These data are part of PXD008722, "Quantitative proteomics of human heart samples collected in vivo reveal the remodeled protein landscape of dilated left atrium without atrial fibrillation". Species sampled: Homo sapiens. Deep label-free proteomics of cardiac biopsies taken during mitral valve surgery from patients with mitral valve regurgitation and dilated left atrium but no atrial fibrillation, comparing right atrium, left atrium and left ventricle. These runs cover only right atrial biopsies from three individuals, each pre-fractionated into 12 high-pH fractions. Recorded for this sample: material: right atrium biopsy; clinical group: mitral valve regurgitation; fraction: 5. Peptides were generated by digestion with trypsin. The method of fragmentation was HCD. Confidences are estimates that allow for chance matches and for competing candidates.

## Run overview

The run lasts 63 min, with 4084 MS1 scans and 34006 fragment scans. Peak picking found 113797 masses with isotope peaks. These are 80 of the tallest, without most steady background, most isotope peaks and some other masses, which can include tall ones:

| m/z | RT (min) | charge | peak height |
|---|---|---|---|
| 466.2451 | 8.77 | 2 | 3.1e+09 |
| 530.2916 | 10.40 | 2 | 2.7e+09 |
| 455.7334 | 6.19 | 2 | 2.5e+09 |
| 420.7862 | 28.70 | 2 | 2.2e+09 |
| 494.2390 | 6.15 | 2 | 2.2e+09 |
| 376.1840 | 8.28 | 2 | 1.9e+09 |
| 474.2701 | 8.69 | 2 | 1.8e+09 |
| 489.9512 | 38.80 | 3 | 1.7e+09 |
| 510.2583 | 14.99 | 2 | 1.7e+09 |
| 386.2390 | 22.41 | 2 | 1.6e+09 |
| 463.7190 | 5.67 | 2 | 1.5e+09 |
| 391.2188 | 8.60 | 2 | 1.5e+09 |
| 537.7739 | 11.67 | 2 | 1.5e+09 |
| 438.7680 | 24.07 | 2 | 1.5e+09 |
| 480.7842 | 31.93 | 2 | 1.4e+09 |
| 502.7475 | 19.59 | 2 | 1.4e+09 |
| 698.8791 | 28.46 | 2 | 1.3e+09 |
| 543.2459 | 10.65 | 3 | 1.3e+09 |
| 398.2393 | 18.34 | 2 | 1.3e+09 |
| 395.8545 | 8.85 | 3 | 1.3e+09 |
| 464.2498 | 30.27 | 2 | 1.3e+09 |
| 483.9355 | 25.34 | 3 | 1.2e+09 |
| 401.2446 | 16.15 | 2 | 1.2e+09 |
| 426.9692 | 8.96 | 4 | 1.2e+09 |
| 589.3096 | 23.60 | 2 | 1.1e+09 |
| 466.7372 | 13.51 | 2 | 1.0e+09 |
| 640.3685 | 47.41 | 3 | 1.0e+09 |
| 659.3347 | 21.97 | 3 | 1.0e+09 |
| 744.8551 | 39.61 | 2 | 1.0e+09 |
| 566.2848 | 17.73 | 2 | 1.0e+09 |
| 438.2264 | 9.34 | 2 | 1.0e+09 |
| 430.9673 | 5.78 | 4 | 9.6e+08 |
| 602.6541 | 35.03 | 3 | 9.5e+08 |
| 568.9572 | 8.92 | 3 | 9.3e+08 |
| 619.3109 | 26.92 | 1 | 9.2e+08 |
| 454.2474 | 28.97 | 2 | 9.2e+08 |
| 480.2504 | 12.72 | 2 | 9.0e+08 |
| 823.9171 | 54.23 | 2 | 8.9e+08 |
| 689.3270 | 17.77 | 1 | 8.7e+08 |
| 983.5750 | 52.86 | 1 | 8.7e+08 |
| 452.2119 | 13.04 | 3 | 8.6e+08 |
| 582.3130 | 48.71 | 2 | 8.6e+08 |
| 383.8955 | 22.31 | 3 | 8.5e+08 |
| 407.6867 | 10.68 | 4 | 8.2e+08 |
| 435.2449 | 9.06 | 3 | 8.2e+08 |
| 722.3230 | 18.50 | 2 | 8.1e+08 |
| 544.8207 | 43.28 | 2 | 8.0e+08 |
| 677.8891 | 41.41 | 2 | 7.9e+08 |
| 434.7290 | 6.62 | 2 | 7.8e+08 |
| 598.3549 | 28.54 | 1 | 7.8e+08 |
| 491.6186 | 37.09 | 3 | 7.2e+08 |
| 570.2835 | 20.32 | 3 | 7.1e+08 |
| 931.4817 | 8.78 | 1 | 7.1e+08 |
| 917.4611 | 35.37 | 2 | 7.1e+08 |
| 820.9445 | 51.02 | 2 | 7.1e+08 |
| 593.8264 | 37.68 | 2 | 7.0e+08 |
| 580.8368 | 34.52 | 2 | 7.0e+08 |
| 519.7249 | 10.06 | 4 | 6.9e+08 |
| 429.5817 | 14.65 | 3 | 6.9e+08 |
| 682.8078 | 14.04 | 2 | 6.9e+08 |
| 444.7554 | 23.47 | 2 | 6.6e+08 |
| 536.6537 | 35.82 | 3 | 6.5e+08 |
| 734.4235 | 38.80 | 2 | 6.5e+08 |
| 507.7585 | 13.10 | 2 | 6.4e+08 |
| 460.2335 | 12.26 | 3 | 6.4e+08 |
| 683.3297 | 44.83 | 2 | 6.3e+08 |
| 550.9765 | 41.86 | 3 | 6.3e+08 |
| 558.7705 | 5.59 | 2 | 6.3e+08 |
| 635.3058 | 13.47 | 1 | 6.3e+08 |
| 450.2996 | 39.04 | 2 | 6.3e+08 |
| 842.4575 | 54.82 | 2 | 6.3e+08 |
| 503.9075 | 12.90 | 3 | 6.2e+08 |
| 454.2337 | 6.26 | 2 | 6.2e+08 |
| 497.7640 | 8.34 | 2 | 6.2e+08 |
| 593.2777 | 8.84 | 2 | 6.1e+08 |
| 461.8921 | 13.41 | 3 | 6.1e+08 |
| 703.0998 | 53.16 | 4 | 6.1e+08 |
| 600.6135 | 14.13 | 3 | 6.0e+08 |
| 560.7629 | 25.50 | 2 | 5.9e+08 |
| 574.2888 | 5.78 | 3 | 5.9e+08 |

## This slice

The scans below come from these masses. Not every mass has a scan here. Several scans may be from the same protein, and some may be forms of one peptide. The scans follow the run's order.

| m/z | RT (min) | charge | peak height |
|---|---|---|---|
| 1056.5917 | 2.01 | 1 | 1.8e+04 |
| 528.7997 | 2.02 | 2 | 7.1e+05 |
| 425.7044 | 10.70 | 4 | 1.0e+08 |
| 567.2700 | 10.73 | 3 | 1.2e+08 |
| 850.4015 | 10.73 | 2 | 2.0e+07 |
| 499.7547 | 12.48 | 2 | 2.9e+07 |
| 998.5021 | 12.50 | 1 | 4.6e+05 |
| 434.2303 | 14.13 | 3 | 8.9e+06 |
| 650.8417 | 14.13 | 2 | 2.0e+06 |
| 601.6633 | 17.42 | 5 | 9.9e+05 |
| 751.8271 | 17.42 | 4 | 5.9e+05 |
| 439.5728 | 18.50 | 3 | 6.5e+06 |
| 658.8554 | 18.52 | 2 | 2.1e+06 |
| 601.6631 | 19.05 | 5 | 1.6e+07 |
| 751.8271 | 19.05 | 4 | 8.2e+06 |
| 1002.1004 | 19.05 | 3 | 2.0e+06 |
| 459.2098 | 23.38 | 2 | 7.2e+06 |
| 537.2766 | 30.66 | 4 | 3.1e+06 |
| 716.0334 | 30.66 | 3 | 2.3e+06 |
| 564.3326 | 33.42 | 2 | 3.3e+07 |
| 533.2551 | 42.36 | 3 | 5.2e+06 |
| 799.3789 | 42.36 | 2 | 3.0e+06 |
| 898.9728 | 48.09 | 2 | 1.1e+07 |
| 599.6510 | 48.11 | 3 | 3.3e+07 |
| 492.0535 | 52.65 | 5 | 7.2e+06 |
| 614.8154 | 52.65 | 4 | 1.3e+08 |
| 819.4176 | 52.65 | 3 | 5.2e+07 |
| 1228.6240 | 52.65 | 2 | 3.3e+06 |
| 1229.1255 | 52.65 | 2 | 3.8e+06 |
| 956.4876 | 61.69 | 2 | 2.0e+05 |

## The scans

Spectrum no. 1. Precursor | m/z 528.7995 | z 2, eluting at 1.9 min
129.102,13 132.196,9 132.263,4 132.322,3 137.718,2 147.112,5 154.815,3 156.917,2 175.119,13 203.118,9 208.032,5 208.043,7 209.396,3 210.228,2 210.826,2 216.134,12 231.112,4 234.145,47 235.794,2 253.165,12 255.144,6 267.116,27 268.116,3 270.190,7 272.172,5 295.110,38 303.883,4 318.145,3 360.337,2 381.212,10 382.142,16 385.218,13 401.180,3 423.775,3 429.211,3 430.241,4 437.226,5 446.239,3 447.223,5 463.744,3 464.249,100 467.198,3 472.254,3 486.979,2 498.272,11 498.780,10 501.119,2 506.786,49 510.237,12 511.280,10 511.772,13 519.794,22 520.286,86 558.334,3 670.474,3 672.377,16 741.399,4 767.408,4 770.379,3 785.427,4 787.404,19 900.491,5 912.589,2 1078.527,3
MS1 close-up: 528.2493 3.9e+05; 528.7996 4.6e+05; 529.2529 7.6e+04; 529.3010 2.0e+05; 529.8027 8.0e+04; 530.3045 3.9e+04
Fragment assignments: y_1 +R (175.119), y_2 +P (272.172), y_4 +GT (430.241), y_5 +K (558.334), y_6 +N (672.377), y_7 +D (787.404), y_8^2 +R (472.254), b_2 +LR (270.190), b_3 +D (385.218), b_7 (785.427), y_2-NH3 (255.144), y_7-NH3 (770.379), y_8-NH3^2 (463.744), b_2-NH3 (253.165), b_7-H2O (767.408), precursor-H2O^2 (519.794), precursor-NH3^2 (520.286)
Top hit: LRDNKGTPR (0.99)
Protein: Hexokinase-1 (HK1, P19367)

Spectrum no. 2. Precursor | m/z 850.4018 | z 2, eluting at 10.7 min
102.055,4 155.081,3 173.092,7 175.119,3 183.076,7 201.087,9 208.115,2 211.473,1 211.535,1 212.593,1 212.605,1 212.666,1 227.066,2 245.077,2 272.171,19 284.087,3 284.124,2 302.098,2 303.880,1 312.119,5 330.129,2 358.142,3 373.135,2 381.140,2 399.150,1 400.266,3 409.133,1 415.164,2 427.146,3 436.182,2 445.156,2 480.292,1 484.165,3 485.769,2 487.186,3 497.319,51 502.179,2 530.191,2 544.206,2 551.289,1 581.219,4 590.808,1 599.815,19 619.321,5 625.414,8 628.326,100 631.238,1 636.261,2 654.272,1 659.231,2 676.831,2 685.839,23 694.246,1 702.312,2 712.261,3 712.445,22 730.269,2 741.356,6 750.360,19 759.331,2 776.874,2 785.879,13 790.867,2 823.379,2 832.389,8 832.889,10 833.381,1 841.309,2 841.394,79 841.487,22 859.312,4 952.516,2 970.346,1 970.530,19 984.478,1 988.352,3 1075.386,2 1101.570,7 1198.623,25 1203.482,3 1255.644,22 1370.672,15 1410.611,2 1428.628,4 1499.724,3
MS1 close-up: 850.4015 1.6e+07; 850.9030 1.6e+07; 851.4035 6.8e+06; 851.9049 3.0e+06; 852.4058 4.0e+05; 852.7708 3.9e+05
Fragment assignments: y_1 +R (175.119), y_2 +P (272.171), y_3 +K (400.266), y_4 +P (497.319), y_5 +K (625.414), y_6 +S (712.445), y_7 +E (841.487), y_8 +E (970.530), y_8^2 (485.769), y_9 +M (1101.570), y_9^2 (551.289), y_10 +P (1198.623), y_10^2 (599.815), y_11 +G (1255.644), y_11^2 (628.326), y_12 +D (1370.672), y_12^2 (685.839), y_13 +E (1499.724), y_13^2 (750.360), y_14^2 +A (785.879), b_2 +EA (201.087), b_3 +E (330.129), b_4 +D (445.156), b_5 +G (502.179), b_7 +PM (730.269), b_8 +E (859.312), b_9 +E (988.352), b_10 +S (1075.386), b_11 +K (1203.482), b_13 +PK (1428.628), y_4-NH3 (480.292), y_8-H2O (952.516), y_10-H2O^2 (590.808), y_11-H2O^2 (619.321), y_12-H2O^2 (676.831), y_13-H2O^2 (741.356), y_14-H2O^2 (776.874), b_2-H2O (183.076), b_3-H2O (312.119), b_4-H2O (427.146), b_5-H2O (484.165), b_6-H2O (581.219), b_7-H2O (712.261), b_8-H2O (841.309), b_9-H2O (970.346), b_13-H2O (1410.611), a_1 (102.055), a_2 (173.092), precursor-H2O^2 (841.394), int GP (155.081), int ED-H2O (227.066), int ED (245.077), int EDG-H2O (284.087), int EDG (302.098), int PME (358.142), int AEDG (373.135), int EDGP (399.150), int GPME (415.164), int PMEE (487.186), int PMEESK (702.312)
Top hit: EAEDGPMEESKPKPR (0.99)
Protein: Troponin T, cardiac muscle (TNNT2, P45379)

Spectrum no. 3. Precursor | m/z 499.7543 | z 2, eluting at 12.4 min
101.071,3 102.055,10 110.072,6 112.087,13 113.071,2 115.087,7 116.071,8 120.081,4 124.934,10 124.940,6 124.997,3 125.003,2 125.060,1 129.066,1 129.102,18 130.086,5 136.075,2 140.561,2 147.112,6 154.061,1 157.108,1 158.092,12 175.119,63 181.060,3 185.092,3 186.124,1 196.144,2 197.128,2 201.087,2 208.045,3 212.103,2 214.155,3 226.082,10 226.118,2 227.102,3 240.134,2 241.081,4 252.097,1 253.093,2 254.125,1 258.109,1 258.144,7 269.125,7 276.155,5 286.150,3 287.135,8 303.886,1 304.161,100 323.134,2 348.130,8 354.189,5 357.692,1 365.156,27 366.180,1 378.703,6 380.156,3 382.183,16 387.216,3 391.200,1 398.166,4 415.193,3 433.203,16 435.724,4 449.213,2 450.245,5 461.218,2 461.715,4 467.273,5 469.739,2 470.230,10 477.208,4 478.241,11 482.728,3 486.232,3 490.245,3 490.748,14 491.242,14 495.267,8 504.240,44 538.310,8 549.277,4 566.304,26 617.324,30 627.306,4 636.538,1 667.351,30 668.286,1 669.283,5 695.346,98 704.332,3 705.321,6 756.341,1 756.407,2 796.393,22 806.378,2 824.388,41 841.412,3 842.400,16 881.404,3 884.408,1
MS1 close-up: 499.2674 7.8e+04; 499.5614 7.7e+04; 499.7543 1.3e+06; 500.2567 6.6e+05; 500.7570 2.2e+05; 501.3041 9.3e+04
Fragment assignments: y_1 +R (175.119), y_2 +E (304.161), y_3 +E (433.203), y_4 +A (504.240), y_5 +L (617.324), y_6^2 +R (387.216), b_2 +[Gln->pyro-Glu]-QN (226.082), b_3 +R (382.183), b_4 +L (495.267), b_5 +A (566.304), b_6 +E (695.346), b_7 +E (824.388), y_1-H2O (157.108), y_1-NH3 (158.092), y_2-H2O (286.150), y_2-NH3 (287.135), y_3-H2O (415.193), y_4-H2O (486.232), y_6-NH3^2 (378.703), y_7-NH3^2 (435.724), b_3-NH3 (365.156), b_4-NH3 (478.241), b_5-NH3 (549.277), b_7-H2O (806.378), a_3 (354.189), a_4 (467.273), a_5 (538.310), a_6 (667.351), a_7 (796.393), precursor-H2O^2 (490.748), precursor-NH3^2 (491.242), int AE (201.087), Imm-Q (101.071), Imm-E (102.055), Imm-R-NH3 (112.087)
Top hit: [Gln->pyro-Glu]-QNRLAEER (0.99)
Protein: Troponin T, cardiac muscle (TNNT2, P45379)

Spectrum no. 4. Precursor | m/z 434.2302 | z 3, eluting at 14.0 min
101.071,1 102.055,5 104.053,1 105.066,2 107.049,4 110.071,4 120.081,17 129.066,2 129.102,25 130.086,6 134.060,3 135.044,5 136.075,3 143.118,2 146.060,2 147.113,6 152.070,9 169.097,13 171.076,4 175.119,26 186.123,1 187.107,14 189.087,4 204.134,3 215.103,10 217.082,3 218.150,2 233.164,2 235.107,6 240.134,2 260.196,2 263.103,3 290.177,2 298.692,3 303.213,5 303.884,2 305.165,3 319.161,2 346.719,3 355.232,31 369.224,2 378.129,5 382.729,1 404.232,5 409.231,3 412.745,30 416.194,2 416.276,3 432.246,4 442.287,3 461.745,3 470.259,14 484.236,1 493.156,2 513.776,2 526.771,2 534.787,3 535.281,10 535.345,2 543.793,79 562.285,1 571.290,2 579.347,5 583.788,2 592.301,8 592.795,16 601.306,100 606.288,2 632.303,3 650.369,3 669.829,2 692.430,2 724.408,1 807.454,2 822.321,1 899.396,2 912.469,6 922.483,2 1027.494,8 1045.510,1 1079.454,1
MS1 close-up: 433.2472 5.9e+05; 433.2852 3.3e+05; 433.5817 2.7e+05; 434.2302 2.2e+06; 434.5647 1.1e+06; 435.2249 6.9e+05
Fragment assignments: y_1 +R (175.119), y_2 +K (303.213), y_4^2 +HR (298.692), y_5^2 +I (355.232), y_6^2 +D (412.745), y_7^2 +D (470.259), y_8^2 +F (543.793), y_9^2 +D (601.306), b_2 +VD (215.103), y_3-NH3 (442.287), y_4-NH3 (579.347), y_4-NH3^2 (290.177), y_5-NH3 (692.430), y_5-NH3^2 (346.719), y_6-NH3 (807.454), y_6-NH3^2 (404.232), y_7-NH3 (922.483), y_7-NH3^2 (461.745), y_8-H2O^2 (534.787), y_8-NH3^2 (535.281), y_9-H2O^2 (592.301), y_9-NH3^2 (592.795), a_2 (187.107), int DF-CO (235.107), int DF (263.103), int DFD (378.129), int DFDD (493.156), int IHRK (535.345), Imm-H (110.071), Imm-F (120.081)
Top hit: VDFDDIHRKR (0.99)
Protein: Troponin T, cardiac muscle (TNNT2, P45379) (or a close relative)

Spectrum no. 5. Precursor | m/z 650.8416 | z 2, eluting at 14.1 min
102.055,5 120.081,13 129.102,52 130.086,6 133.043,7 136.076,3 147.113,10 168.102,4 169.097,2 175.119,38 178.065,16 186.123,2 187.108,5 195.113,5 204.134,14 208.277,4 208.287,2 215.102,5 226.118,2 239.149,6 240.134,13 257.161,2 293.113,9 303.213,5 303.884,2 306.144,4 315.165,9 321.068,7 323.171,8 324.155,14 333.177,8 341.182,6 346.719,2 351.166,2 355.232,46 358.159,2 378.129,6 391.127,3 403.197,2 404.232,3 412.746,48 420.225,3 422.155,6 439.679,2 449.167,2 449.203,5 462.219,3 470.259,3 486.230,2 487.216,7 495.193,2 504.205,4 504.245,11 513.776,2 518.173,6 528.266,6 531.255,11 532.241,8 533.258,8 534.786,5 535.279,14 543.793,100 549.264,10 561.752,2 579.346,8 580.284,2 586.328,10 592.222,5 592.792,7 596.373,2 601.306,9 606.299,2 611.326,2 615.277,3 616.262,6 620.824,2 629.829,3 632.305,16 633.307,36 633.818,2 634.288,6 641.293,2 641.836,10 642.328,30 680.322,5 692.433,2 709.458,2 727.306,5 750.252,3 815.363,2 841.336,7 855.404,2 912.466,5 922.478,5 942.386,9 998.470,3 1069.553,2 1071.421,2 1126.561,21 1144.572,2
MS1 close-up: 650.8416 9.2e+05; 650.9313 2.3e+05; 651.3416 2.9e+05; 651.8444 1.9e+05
Same neutral mass as scan 4, in a different charge state and at about the same time. The peaks in common include scan 4's b_2, y_1, y_2, y_5^2, y_6^2, y_7^2, y_8^2 and y_9^2.
Fragment assignments: y_1 +R (175.119), y_2 +K (303.213), y_4 +HR (596.373), y_5 +I (709.458), y_5^2 (355.232), y_6^2 +D (412.746), y_7^2 +D (470.259), y_8^2 +F (543.793), y_9^2 +D (601.306), b_2 +VD (215.102), b_5 +FDD (592.222), b_8 +IHR (998.470), b_9 +K (1126.561), y_4-NH3 (579.346), y_5-NH3 (692.433), y_5-NH3^2 (346.719), y_6-NH3^2 (404.232), y_7-NH3 (922.478), y_8-NH3 (1069.553), y_8-H2O^2 (534.786), y_8-NH3^2 (535.279), y_9-NH3^2 (592.792), a_2 (187.108), precursor-H2O^2 (641.836), precursor-NH3^2 (642.328), int DFD (378.129), Imm-F (120.081)
Top hit: VDFDDIHRKR (0.99)
Protein: Troponin T, cardiac muscle (TNNT2, P45379) (or a close relative)

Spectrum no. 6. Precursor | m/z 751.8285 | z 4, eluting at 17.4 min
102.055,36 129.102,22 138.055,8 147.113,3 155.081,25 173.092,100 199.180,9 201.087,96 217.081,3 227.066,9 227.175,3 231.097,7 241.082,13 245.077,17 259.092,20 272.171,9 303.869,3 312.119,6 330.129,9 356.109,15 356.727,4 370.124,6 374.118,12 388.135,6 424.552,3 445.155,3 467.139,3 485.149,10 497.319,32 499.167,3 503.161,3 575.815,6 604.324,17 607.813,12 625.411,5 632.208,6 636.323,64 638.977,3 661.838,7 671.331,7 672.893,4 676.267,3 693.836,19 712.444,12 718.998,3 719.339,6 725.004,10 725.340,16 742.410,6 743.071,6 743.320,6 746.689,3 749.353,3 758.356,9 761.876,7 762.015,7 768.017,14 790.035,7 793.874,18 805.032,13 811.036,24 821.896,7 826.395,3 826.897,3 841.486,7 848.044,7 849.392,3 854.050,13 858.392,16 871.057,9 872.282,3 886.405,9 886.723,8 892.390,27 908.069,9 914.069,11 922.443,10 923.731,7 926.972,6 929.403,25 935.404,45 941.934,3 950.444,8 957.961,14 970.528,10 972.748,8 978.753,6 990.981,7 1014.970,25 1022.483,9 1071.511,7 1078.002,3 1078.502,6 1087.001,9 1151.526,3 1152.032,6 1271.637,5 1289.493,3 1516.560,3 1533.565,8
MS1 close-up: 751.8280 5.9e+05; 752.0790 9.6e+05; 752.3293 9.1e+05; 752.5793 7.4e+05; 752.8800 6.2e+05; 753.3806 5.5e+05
Relative to scan 2, this peptide measures about 1304.50 Da heavier. Shared peaks include scan 2's y_2, y_4, y_5, y_6, y_7 and y_8.
Fragment assignments: y_2 +PR (272.171), y_4 +PK (497.319), y_5 +K (625.411), y_6 +S (712.444), y_6^2 (356.727), y_7 +E (841.486), y_8 +E (970.528), y_10^2 +PM[Oxidation] (607.813), y_11 +G (1271.637), y_11^2 (636.323), y_11^3 (424.552), y_12^2 +D (693.836), y_13^2 +E (758.356), y_14^2 +A (793.874), y_15^2 +E (858.392), y_16^2 +K (922.443), y_17^2 +A (957.961), y_17^3 (638.977), y_18^2 +E (1022.483), y_19^2 +E (1087.001), y_19^3 (725.004), y_20^2 +E (1151.526), y_20^3 (768.017), y_21^3 +E (811.036), y_22^3 +E (854.050), y_23^3 +D (892.390), y_24^3 +E (935.404), b_2 +AE (201.087), b_3 +E (330.129), b_4 +D (445.155), b_11 (1289.493), y_10-CH4SO^2 (575.815), y_11-CH4SO^2 (604.324), y_12-CH4SO^2 (661.838), y_13-H2O^2 (749.353), y_14-CH4SO^2 (761.876), y_15-CH4SO^2 (826.395), y_15-H2O^2 (849.392), y_19-H2O^2 (1078.002), b_3-H2O (312.119), a_2 (173.092), int GP (155.081), int ES (217.081), int ED-H2O (227.066), int EE-CO (231.097), int EE-H2O (241.082), int ED (245.077), int EE (259.092), int EED-H2O (356.109), int EEE-H2O (370.124), int EED (374.118), int EEE (388.135), int EEDE (503.161), Imm-E (102.055), y_19^3 iso1 (725.340), y_15-CH4SO^2 iso1 (826.897), y_19-H2O^2 iso1 (1078.502), y_20^2 iso1 (1152.032)
Top hit: AEEDEEEEEAKEAEDGPM[Oxidation]EESKPKPR (0.99)
Protein: Troponin T, cardiac muscle (TNNT2, P45379)

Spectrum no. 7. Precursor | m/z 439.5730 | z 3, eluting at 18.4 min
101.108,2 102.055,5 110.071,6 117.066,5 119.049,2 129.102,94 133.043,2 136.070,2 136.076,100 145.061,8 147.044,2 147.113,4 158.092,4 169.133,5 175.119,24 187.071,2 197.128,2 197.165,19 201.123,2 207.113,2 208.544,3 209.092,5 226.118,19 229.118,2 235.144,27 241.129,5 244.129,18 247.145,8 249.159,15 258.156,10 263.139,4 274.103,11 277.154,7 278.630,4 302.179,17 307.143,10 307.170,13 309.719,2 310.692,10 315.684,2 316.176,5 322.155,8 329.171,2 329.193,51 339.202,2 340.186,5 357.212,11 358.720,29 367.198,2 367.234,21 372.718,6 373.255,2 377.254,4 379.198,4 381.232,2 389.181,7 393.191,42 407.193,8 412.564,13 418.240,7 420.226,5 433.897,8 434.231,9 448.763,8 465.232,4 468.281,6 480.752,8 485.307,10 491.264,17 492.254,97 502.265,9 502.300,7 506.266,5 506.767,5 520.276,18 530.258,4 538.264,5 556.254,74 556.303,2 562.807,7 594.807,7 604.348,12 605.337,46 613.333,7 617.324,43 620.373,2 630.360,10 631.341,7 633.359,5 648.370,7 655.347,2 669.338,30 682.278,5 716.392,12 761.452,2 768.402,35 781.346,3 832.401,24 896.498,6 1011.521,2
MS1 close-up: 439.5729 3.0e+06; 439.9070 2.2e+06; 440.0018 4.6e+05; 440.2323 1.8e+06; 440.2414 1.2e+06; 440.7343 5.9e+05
Fragment assignments: y_1 +R (175.119), y_2 +M[Oxidation] (322.155), y_3 +A (393.191), y_4 +Y (556.254), y_4^2 (278.630), y_5 +L (669.338), y_6 +Y (832.401), y_7^2 +K (480.752), y_8^2 +D (538.264), y_9^2 +I (594.807), b_3 +KID (357.212), b_4 +K (485.307), b_5 +Y (648.370), b_6 +L (761.452), b_6^2 (381.232), y_1-NH3 (158.092), y_2-CH4SO (258.156), y_3-CH4SO (329.193), y_4-CH4SO (492.254), y_5-CH4SO (605.337), y_6-CH4SO (768.402), y_7-CH4SO (896.498), y_8-CH4SO (1011.521), y_8-CH4SO^2 (506.266), y_9-CH4SO^2 (562.807), b_3-H2O (339.202), b_3-NH3 (340.186), b_4-NH3 (468.281), b_5-H2O (630.360), b_5-NH3 (631.341), b_5-H2O^2 (315.684), b_5-NH3^2 (316.176), b_6-NH3^2 (372.718), a_1 (101.108), a_5 (620.373), precursor-CH4SO^3 (418.240), precursor-NH3^3 (433.897), int DKY (407.193), int IDKY (520.276), Imm-Y (136.076), precursor-NH3^3 iso1 (434.231), y_8-CH4SO^2 iso1 (506.767)
Top hit: KIDKYLYAM[Oxidation]R (0.99)
Protein: Hexokinase-1 (HK1, P19367)

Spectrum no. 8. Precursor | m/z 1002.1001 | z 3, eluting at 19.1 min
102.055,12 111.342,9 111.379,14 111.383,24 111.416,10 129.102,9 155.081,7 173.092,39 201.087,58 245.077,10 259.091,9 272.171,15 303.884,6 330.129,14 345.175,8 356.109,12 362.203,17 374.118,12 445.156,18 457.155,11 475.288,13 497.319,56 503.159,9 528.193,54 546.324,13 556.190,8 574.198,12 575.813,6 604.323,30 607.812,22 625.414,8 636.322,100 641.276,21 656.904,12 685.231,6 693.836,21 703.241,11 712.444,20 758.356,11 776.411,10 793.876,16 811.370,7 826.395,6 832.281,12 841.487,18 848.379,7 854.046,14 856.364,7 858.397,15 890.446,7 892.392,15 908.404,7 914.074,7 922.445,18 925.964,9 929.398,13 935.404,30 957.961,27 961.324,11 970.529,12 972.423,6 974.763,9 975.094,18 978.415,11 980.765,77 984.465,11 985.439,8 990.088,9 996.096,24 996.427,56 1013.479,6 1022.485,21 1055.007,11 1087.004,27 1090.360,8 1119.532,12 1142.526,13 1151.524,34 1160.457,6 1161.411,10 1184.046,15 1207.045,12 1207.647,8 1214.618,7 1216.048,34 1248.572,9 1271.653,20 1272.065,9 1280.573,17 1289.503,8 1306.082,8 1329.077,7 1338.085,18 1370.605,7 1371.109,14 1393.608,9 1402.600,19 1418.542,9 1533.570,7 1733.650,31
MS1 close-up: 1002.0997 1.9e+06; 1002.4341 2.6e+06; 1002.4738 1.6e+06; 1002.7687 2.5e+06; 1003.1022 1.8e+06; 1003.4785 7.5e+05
The same neutral mass as scan 6, in a different charge state, but 2 min later. The peaks in common include that scan's y_15^2, y_16^2, y_17^2, y_18^2, y_19^2, y_20^2, y_23^3 and y_24^3.
Fragment assignments: y_2 +PR (272.171), y_4 +PK (497.319), y_5 +K (625.414), y_6 +S (712.444), y_7 +E (841.487), y_8 +E (970.529), y_10 +PM[Oxidation] (1214.618), y_10^2 (607.812), y_11^2 +G (636.322), y_12^2 +D (693.836), y_13^2 +E (758.356), y_14^2 +A (793.876), y_15^2 +E (858.397), y_16^2 +K (922.445), y_17^2 +A (957.961), y_18^2 +E (1022.485), y_19^2 +E (1087.004), y_20^2 +E (1151.524), y_21^2 +E (1216.048), y_22^2 +E (1280.573), y_23^2 +D (1338.085), y_23^3 (892.392), y_24^2 +E (1402.600), y_24^3 (935.404), y_25^3 +E (978.415), b_2 +AE (201.087), b_3 +E (330.129), b_4 +D (445.156), b_5 +E (574.198), b_6 +E (703.241), b_7 +E (832.281), b_8 +E (961.324), b_9 +E (1090.360), b_10 +A (1161.411), b_11 +K (1289.503), b_12 +E (1418.542), b_15 +AED (1733.650), y_10-CH4SO^2 (575.813), y_11-CH4SO (1207.647), y_11-CH4SO^2 (604.323), y_15-CH4SO^2 (826.395), y_16-CH4SO^2 (890.446), y_17-CH4SO^2 (925.964), y_18-H2O^2 (1013.479), y_19-CH4SO^2 (1055.007), y_20-CH4SO^2 (1119.532), y_20-H2O^2 (1142.526), y_21-CH4SO^2 (1184.046), y_21-H2O^2 (1207.045), y_22-CH4SO^2 (1248.572), y_22-NH3^2 (1272.065), y_23-CH4SO^2 (1306.082), y_23-H2O^2 (1329.077), y_24-CH4SO^2 (1370.605), y_24-H2O^2 (1393.608), b_5-H2O (556.190), b_6-H2O (685.231), a_2 (173.092), precursor-CH4SO^3 (980.765), precursor-H2O^3 (996.096), precursor-NH3^3 (996.427), int GP (155.081), int ED (245.077), int EE (259.091), int ESK (345.175), int EED-H2O (356.109), int EED (374.118), int EEDE (503.159), Imm-E (102.055), y_24-CH4SO^2 iso1 (1371.109)
Top hit: AEEDEEEEEAKEAEDGPM[Oxidation]EESKPKPR (0.99)
Protein: Troponin T, cardiac muscle (TNNT2, P45379)

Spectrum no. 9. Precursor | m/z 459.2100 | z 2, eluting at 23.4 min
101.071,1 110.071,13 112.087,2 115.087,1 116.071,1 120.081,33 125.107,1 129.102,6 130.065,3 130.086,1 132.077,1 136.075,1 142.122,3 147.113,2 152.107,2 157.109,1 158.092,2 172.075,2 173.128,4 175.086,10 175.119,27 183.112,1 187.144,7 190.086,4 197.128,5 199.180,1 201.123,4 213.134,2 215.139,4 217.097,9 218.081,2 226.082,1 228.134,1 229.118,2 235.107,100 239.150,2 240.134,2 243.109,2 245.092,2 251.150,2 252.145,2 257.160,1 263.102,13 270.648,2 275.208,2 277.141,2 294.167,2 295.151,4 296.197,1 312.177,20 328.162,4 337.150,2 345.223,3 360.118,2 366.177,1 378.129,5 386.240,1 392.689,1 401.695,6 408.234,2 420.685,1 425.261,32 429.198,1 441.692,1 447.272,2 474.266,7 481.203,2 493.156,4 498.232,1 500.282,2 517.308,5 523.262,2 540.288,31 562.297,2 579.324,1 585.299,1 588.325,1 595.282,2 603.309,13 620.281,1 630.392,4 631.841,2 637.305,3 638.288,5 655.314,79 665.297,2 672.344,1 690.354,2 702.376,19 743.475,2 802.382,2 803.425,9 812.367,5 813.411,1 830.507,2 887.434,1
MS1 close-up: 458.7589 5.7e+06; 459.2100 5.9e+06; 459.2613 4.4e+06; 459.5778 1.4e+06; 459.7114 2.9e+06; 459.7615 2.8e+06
Fragment assignments: y_1 +R (175.119), y_2 +H (312.177), y_3 +I (425.261), y_4 +D (540.288), y_4^2 (270.648), y_5 +D (655.314), y_5^2 (328.162), y_6 +F (802.382), y_6^2 (401.695), b_2 +DF (263.102), b_3 +D (378.129), b_4 +D (493.156), y_1-H2O (157.109), y_1-NH3 (158.092), y_2-H2O (294.167), y_2-NH3 (295.151), y_3-NH3 (408.234), y_4-NH3 (523.262), y_5-H2O (637.305), y_5-NH3 (638.288), y_6-H2O^2 (392.689), b_2-H2O (245.092), b_3-H2O (360.118), a_2 (235.107), int DI-CO (201.123), int DI (229.118), int IH (251.150), int DIH (366.177), int DDIH (481.203), Imm-H (110.071), Imm-R-NH3 (112.087), Imm-F (120.081)
Top hit: DFDDIHR (0.99)
Protein: Troponin T, cardiac muscle (TNNT2, P45379) (or a close relative)

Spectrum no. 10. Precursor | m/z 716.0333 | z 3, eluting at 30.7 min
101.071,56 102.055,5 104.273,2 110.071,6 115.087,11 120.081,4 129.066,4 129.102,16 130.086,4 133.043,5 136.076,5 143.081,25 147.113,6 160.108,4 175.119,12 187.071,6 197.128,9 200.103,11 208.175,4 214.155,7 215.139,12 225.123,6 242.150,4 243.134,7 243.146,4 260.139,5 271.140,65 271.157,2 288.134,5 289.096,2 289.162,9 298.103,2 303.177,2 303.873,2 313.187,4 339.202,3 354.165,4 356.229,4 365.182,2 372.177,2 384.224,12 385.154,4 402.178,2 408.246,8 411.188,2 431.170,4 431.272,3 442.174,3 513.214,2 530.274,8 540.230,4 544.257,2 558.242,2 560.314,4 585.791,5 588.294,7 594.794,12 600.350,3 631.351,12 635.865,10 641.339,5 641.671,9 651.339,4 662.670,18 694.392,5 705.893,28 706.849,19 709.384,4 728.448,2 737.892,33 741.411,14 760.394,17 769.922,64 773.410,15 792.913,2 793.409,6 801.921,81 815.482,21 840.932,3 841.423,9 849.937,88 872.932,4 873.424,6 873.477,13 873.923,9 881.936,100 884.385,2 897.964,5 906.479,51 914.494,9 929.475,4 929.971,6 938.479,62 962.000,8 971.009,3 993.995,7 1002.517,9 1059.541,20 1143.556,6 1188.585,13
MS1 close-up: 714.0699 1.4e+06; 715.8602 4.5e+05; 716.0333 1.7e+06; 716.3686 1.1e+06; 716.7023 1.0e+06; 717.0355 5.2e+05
Fragment assignments: y_1 +R (175.119), y_2 +N (289.162), y_6 (815.482), y_6^2 (408.246), y_10^2 (600.350), y_11^2 +A (635.865), y_12^2 +M[Oxidation] (709.384), y_13^2 +G (737.892), y_14^2 +A (773.410), y_15^2 +G (801.921), y_16^2 +C[Carbamidomethyl] (881.936), y_17^2 +L (938.479), y_18^2 +Q (1002.517), b_2 +AA (143.081), b_3 +Q (271.140), b_4 +L (384.224), b_5 +C[Carbamidomethyl] (544.257), b_18^2 (929.475), y_13-CH4SO^2 (705.893), y_14-CH4SO^2 (741.411), y_15-CH4SO^2 (769.922), y_15-H2O^2 (792.913), y_15-NH3^2 (793.409), y_16-CH4SO^2 (849.937), y_16-H2O^2 (872.932), y_16-NH3^2 (873.424), y_17-CH4SO^2 (906.479), y_17-NH3^2 (929.971), y_18-NH3^2 (993.995), a_2 (115.087), a_3 (243.146), a_4 (356.229), int GA (129.066), int AQ (200.103), int QL-CO (214.155), int QL (242.150), int C[Carbamidomethyl]GA (289.096), int AQL (313.187), int QLC[Carbamidomethyl] (402.178), Imm-Q (101.071), Imm-E (102.055), Imm-C(cam) (133.043), y_16-NH3^2 iso1 (873.923)
Top hit: AAQLC[Carbamidomethyl]GAGM[Oxidation]AAVVDKIRENR (0.99)
Protein: Hexokinase-1 (HK1, P19367)

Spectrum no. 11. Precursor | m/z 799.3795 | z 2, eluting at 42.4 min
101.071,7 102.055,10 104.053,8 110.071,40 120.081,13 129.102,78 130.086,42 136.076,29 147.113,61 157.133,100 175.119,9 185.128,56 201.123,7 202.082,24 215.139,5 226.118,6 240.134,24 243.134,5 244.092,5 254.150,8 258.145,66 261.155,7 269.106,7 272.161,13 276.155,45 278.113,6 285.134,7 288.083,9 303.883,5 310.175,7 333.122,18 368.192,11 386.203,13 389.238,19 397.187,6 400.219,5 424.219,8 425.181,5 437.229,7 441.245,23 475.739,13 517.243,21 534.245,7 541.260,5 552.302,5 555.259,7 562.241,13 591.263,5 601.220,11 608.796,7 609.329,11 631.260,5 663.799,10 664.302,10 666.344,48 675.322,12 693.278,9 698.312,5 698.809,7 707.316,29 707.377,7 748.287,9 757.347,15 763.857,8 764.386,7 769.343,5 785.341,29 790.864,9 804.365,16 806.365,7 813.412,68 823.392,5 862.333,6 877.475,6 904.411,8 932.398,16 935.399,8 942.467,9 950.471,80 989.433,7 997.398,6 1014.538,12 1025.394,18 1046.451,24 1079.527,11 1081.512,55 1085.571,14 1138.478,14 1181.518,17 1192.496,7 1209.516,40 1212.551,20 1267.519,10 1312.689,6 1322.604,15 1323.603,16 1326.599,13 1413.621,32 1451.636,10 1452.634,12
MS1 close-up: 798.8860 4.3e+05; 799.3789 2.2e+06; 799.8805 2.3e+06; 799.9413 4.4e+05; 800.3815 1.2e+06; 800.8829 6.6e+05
Fragment assignments: y_1 +K (147.113), y_2 +Q[Deamidated] (276.155), y_3 +I (389.238), y_4 +Y (552.302), y_5 +G (609.329), y_6 +G (666.344), y_7 +F (813.412), y_8 +H (950.471), y_8^2 (475.739), y_9 +M (1081.512), y_9^2 (541.260), y_10 +M (1212.551), y_11 +N (1326.599), y_11^2 (663.799), y_12 +S (1413.621), y_12^2 (707.316), y_13^2 +L (763.857), b_2 +AL (185.128), b_3 +S (272.161), b_4 +N (386.203), b_5 +M (517.243), b_7 +MH (785.341), b_9 +FG (989.433), b_10 +G (1046.451), b_11 +Y (1209.516), b_12 +I (1322.604), b_13 +Q[Deamidated] (1451.636), y_1-H2O (129.102), y_1-NH3 (130.086), y_2-H2O (258.145), y_12-H2O^2 (698.312), y_12-NH3^2 (698.809), b_3-H2O (254.150), b_4-H2O (368.192), b_6-NH3 (631.260), b_11-NH3 (1192.496), a_2 (157.133), a_7 (757.347), a_11 (1181.518), precursor-NH3^2 (790.864), int LS (201.123), int SN (202.082), int IQ[Deamidated]-CO (215.139), int IQ[Deamidated] (243.134), int MH (269.106), int GGY (278.113), int HF (285.134), int SNM (333.122), int FGGY (425.181), Imm-M (104.053), Imm-H (110.071), Imm-F (120.081), Imm-Y (136.076), y_11^2 iso1 (664.302), b_12 iso1 (1323.603), b_13 iso1 (1452.634)
Top hit: ALSNMMHFGGYIQ[Deamidated]K (0.99)
Protein: Troponin T, cardiac muscle (TNNT2, P45379)

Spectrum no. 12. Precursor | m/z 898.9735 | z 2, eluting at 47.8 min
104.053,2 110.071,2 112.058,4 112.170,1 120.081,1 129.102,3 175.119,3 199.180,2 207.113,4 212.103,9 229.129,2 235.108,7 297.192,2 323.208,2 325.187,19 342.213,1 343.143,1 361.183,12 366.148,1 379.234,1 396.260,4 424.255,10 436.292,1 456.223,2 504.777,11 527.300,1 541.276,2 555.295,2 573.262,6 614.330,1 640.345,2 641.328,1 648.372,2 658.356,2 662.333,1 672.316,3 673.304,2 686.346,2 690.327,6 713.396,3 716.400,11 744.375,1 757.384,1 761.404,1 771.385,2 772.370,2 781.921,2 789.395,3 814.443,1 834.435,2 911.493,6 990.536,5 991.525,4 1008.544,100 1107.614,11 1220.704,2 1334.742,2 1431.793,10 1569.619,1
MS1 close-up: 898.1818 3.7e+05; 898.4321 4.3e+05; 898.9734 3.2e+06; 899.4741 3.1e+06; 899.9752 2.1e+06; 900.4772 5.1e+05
Fragment assignments: y_1 +R (175.119), y_3 +GE (361.183), y_5 +PD (573.262), y_6 +I (686.346), y_7 +K (814.443), y_8 +P (911.493), y_9 +P (1008.544), y_9^2 (504.777), y_10 +V (1107.614), y_11 +L (1220.704), y_12 +N (1334.742), y_13 +P (1431.793), y_13^2 (716.400), y_14^2 +M (781.921), b_2 +SF (235.108), b_3 +M (366.148), b_6 +PNL (690.327), b_7 +V (789.395), y_9-H2O (990.536), y_9-NH3 (991.525), b_6-H2O (672.316), b_6-NH3 (673.304), b_7-H2O (771.385), b_7-NH3 (772.370), a_2 (207.113), a_6 (662.333), a_7 (761.404), int PN (212.103), int PPK (323.208), int PNL (325.187), int MPN (343.143), int PNLV (424.255), int PPKI (436.292), int MPNL (456.223), int PPKIPD (648.372), Imm-M (104.053), Imm-F (120.081)
Top hit: SFMPNLVPPKIPDGER (0.99)
Protein: Troponin T, cardiac muscle (TNNT2, P45379)

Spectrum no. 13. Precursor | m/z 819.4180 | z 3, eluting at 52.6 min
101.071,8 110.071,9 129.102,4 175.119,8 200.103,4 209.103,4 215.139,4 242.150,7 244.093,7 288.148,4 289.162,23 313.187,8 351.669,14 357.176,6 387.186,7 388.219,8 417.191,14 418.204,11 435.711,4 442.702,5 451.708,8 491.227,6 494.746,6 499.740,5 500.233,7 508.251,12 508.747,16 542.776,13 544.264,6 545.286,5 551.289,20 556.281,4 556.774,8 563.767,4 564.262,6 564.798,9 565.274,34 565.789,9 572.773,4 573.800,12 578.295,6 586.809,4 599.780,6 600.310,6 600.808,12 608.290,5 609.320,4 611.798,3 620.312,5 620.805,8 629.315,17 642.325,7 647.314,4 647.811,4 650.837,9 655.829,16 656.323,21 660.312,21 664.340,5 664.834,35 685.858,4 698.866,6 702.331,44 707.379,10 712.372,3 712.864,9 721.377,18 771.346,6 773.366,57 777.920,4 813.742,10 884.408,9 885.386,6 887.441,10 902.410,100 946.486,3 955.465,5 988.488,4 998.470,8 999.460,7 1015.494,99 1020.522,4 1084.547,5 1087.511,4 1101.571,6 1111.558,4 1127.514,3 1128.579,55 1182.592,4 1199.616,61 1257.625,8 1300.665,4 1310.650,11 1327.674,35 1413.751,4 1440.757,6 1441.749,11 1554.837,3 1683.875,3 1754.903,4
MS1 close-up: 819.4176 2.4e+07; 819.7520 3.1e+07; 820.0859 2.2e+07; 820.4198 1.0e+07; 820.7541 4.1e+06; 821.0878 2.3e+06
Fragment assignments: y_1 +R (175.119), y_2 +N (289.162), y_3 +E (418.204), y_4 +F (565.274), y_5 +H (702.331), y_5^2 (351.669), y_6 +A (773.366), y_6^2 (387.186), y_7 +E (902.410), y_7^2 (451.708), y_8 +I (1015.494), y_8^2 (508.251), y_9 +L (1128.579), y_9^2 (564.798), y_10 +A (1199.616), y_10^2 (600.310), y_11 +Q (1327.674), y_11^2 (664.340), y_12 +L (1440.757), y_17^2 (1020.522), b_2 +RM (288.148), b_3 +E (417.191), b_4 +K (545.286), b_5 +D (660.312), b_7 +LN (887.441), b_8^2 +E (508.747), b_10 +LQ (1257.625), b_10^2 (629.315), b_11^2 +A (664.834), b_12 +L (1441.749), b_12^2 (721.377), b_13 +I (1554.837), b_13^2 (777.920), b_14 +E (1683.875), b_15 +A (1754.903), b_16^2 +H (946.486), b_18^2 +FE (1084.547), y_7-H2O (884.408), y_7-NH3 (885.386), y_7-H2O^2 (442.702), y_10-NH3 (1182.592), b_7-NH3^2 (435.711), b_8-H2O (998.470), b_8-NH3 (999.460), b_8-H2O^2 (499.740), b_8-NH3^2 (500.233), b_9-H2O (1111.558), b_9-H2O^2 (556.281), b_9-NH3^2 (556.774), b_10-H2O^2 (620.312), b_10-NH3^2 (620.805), b_11-H2O (1310.650), b_11-H2O^2 (655.829), b_11-NH3^2 (656.323), b_12-H2O^2 (712.372), b_12-NH3^2 (712.864), a_12 (1413.751), precursor-NH3^3 (813.742), int QA (200.103), int AH (209.103), int LQ (242.150), int NE (244.093), int LQA (313.187), int LNE (357.176), Imm-Q (101.071), Imm-H (110.071)
Top hit: RMEKDLNELQALIEAHFENR (0.99)
Protein: Troponin T, cardiac muscle (TNNT2, P45379)

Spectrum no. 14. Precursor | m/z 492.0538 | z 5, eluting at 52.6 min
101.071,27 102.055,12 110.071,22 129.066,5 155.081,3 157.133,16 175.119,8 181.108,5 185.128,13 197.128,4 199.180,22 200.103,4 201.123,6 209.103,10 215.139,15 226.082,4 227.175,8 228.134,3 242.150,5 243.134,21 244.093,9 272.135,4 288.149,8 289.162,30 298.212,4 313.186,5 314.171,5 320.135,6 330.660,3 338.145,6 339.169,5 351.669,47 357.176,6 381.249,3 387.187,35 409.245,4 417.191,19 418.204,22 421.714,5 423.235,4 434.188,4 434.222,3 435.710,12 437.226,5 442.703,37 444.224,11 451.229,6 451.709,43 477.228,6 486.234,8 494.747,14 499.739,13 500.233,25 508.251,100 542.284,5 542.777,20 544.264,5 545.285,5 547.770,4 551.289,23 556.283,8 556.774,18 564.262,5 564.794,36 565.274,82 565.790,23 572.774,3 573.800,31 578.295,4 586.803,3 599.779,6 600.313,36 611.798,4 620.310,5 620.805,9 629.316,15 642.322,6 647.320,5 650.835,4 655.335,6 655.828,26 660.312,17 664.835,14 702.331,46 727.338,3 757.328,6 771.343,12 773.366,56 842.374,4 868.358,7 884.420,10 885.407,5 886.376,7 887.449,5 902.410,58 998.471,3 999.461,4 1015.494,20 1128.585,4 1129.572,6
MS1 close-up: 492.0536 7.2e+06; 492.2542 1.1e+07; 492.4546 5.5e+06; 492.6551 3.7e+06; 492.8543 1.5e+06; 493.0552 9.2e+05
The same neutral mass as scan 13, in a different charge state and at about the same time. The peaks in common include that scan's y_6^2, y_7, y_7^2, y_8, y_8^2, y_9, y_9^2 and y_10^2.
Fragment assignments: y_1 +R (175.119), y_2 +N (289.162), y_3 +E (418.204), y_4 +F (565.274), y_5 +H (702.331), y_5^2 (351.669), y_6 +A (773.366), y_6^2 (387.187), y_7 +E (902.410), y_7^2 (451.709), y_8 +I (1015.494), y_8^2 (508.251), y_8^3 (339.169), y_9 +L (1128.585), y_9^2 (564.794), y_10^2 +A (600.313), b_2 +RM (288.149), b_3 +E (417.191), b_4 +K (545.285), b_5 +D (660.312), b_5^2 (330.660), b_7^2 +LN (444.224), b_9 +EL (1129.572), b_10^2 +Q (629.316), b_11^2 +A (664.835), y_2-NH3 (272.135), y_7-H2O^2 (442.703), y_11-H2O^2 (655.335), b_7-NH3^2 (435.710), b_8-H2O (998.471), b_8-NH3 (999.461), b_8-H2O^2 (499.739), b_8-NH3^2 (500.233), b_9-H2O^2 (556.283), b_9-NH3^2 (556.774), b_10-H2O^2 (620.310), b_10-NH3^2 (620.805), b_11-H2O^2 (655.828), int AL-CO (157.133), int AH-CO (181.108), int AL (185.128), int LI-CO (199.180), int QA (200.103), int AH (209.103), int EL-CO (215.139), int NE-H2O (226.082), int LI (227.175), int LN (228.134), int LQ (242.150), int EL (243.134), int NE (244.093), int ALI (298.212), int LQA (313.186), int IEA (314.171), int EAH-H2O (320.135), int EAH (338.145), int LNE (357.176), int IEAH (451.229), Imm-Q (101.071), Imm-E (102.055), Imm-H (110.071)
Top hit: RMEKDLNELQALIEAHFENR (0.99)
Protein: Troponin T, cardiac muscle (TNNT2, P45379)

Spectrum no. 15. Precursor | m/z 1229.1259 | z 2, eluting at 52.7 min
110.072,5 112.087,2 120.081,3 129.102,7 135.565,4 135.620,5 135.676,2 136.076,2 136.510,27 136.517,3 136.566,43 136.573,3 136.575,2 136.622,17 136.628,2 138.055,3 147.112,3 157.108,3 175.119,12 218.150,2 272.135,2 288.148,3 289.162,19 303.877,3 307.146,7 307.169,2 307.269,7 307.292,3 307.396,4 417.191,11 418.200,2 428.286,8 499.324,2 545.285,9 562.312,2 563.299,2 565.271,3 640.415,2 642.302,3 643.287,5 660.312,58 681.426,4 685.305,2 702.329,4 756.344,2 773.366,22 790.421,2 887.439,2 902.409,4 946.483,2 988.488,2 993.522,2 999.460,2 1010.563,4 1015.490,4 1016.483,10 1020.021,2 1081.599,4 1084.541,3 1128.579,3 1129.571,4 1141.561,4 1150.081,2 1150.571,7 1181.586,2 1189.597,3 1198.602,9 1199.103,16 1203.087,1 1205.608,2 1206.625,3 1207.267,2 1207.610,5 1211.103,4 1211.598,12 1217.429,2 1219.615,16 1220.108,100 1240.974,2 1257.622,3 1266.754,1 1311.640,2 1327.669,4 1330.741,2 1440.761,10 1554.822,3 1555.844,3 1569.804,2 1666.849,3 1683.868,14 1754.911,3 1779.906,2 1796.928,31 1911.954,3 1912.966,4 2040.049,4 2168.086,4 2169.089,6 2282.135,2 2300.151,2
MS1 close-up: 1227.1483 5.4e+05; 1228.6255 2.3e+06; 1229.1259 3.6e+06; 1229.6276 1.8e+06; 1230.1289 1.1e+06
Fragment assignments: y_1 +R (175.119), y_2 +N (289.162), y_3 +E (418.200), y_4 +F (565.271), y_5 +H (702.329), y_6 +A (773.366), y_7 +E (902.409), y_8 +I (1015.490), y_9 +L (1128.579), y_11 +QA (1327.669), y_12 +L (1440.761), y_13 +E (1569.804), y_15 +LN (1796.928), y_16 +D (1911.954), y_17 +K (2040.049), y_18 +E (2169.089), y_19 +M (2300.151), y_19^2 (1150.571), b_2 +RM (288.148), b_3 +E (417.191), b_4 +K (545.285), b_5 +D (660.312), b_7 +LN (887.439), b_8 +E (1016.483), b_9 +L (1129.571), b_10 +Q (1257.622), b_13 +ALI (1554.822), b_14 +E (1683.868), b_15 +A (1754.911), b_16^2 +H (946.483), b_17^2 +F (1020.021), b_18 +E (2168.086), b_18^2 (1084.541), b_19 +N (2282.135), b_19^2 (1141.561), y_1-H2O (157.108), y_2-NH3 (272.135), y_5-NH3 (685.305), y_6-NH3 (756.344), y_15-NH3 (1779.906), b_5-H2O (642.302), b_5-NH3 (643.287), b_8-NH3 (999.460), b_11-NH3 (1311.640), b_14-NH3 (1666.849), a_8 (988.488), precursor-H2O^2 (1219.615), precursor-NH3^2 (1220.108), Imm-H (110.072), Imm-R-NH3 (112.087), Imm-F (120.081), y_16 iso1 (1912.966)
Top hit: RMEKDLNELQALIEAHFENR selected as M+1 (0.99)
Protein: Troponin T, cardiac muscle (TNNT2, P45379)

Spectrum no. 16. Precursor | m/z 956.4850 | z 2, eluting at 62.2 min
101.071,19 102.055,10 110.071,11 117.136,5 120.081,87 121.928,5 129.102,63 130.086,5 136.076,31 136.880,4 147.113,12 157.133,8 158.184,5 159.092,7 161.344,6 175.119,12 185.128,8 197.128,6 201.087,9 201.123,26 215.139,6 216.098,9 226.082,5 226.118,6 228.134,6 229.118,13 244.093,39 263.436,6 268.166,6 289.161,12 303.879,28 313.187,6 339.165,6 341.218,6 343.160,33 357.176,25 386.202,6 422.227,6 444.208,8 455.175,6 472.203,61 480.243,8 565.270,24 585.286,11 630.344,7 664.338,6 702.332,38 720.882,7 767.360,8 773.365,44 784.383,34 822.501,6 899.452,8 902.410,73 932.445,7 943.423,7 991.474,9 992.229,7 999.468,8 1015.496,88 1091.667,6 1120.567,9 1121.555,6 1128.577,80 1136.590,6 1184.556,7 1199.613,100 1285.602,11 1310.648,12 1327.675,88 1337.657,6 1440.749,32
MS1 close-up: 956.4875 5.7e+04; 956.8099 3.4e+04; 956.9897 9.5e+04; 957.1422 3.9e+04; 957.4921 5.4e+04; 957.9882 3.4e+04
Against scan 13, the neutral mass is about 544.28 Da lighter. Shared peaks include that scan's y_6, y_7, y_8, y_9, y_10, y_11, y_11^2 and y_12. Moved by the same mass: scan 13's b_7 to 343.160 (b_3 here).
Fragment assignments: y_1 +R (175.119), y_2 +N (289.161), y_4 +FE (565.270), y_5 +H (702.332), y_6 +A (773.365), y_7 +E (902.410), y_8 +I (1015.496), y_9 +L (1128.577), y_10 +A (1199.613), y_11 +Q (1327.675), y_11^2 (664.338), y_12 +L (1440.749), y_12^2 (720.882), b_2 +DL (229.118), b_3 +N (343.160), b_4 +E (472.203), b_5 +L (585.286), b_7 +QA (784.383), y_11-NH3 (1310.648), b_4-NH3 (455.175), b_7-NH3 (767.360), a_2 (201.123), a_4 (444.208), int AL-CO (157.133), int AL (185.128), int EA (201.087), int NE-CO (216.098), int NE-H2O (226.082), int LN (228.134), int NE (244.093), int LQA (313.187), int LNE-H2O (339.165), int LNE (357.176), Imm-Q (101.071), Imm-E (102.055), Imm-H (110.071), Imm-F (120.081)
Top hit: DLNELQALIEAHFENR (0.99)
Protein: Troponin T, cardiac muscle (TNNT2, P45379)

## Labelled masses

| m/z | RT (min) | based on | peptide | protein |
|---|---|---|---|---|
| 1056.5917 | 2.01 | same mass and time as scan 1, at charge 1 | LRDNKGTPR | HK1 |
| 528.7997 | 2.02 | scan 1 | LRDNKGTPR | HK1 |
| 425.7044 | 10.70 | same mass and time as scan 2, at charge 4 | EAEDGPMEESKPKPR | TNNT2 |
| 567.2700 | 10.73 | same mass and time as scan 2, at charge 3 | EAEDGPMEESKPKPR | TNNT2 |
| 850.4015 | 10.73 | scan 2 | EAEDGPMEESKPKPR | TNNT2 |
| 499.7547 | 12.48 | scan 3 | [Gln->pyro-Glu]-QNRLAEER | TNNT2 |
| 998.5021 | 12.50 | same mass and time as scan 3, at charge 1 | [Gln->pyro-Glu]-QNRLAEER | TNNT2 |
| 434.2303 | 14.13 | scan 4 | VDFDDIHRKR | TNNT2 (or a close relative) |
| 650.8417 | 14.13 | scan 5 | VDFDDIHRKR | TNNT2 (or a close relative) |
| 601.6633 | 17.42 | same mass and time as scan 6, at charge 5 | AEEDEEEEEAKEAEDGPM[Oxidation]EESKPKPR | TNNT2 |
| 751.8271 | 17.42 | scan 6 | AEEDEEEEEAKEAEDGPM[Oxidation]EESKPKPR | TNNT2 |
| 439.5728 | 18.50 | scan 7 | KIDKYLYAM[Oxidation]R | HK1 |
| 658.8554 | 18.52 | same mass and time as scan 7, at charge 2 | KIDKYLYAM[Oxidation]R | HK1 |
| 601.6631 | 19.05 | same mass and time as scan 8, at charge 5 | AEEDEEEEEAKEAEDGPM[Oxidation]EESKPKPR | TNNT2 |
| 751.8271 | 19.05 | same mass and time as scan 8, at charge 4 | AEEDEEEEEAKEAEDGPM[Oxidation]EESKPKPR | TNNT2 |
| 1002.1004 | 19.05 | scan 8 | AEEDEEEEEAKEAEDGPM[Oxidation]EESKPKPR | TNNT2 |
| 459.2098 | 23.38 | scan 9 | DFDDIHR | TNNT2 (or a close relative) |
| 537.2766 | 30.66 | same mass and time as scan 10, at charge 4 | AAQLC[Carbamidomethyl]GAGM[Oxidation]AAVVDKIRENR | HK1 |
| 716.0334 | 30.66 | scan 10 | AAQLC[Carbamidomethyl]GAGM[Oxidation]AAVVDKIRENR | HK1 |
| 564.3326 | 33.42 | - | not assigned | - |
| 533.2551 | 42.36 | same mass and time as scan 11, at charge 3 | ALSNMMHFGGYIQ[Deamidated]K | TNNT2 |
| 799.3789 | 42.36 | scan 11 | ALSNMMHFGGYIQ[Deamidated]K | TNNT2 |
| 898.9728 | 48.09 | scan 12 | SFMPNLVPPKIPDGER | TNNT2 |
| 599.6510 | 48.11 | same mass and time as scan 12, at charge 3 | SFMPNLVPPKIPDGER | TNNT2 |
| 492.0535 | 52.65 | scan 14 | RMEKDLNELQALIEAHFENR | TNNT2 |
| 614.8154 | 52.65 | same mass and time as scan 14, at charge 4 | RMEKDLNELQALIEAHFENR | TNNT2 |
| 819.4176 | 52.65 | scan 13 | RMEKDLNELQALIEAHFENR | TNNT2 |
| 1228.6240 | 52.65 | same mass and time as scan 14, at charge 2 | RMEKDLNELQALIEAHFENR | TNNT2 |
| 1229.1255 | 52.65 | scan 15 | RMEKDLNELQALIEAHFENR selected as M+1 | TNNT2 |
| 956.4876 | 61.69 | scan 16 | DLNELQALIEAHFENR | TNNT2 |

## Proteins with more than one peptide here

- Scans 1, 7 and 10: 3 peptides of Hexokinase-1 (HK1, P19367). These scans cover residues 21-30, 397-405 and 830-849 of its 917 residues.
- Scans 2, 3, 4, 5, 6, 8, 9, 11, 12, 13, 14, 15 and 16: 9 peptides of Troponin T, cardiac muscle (TNNT2, P45379). These scans cover residues 53-123, 159-166 and 187-200 of its 298 residues. 2 of the peptides could also come from a close relative.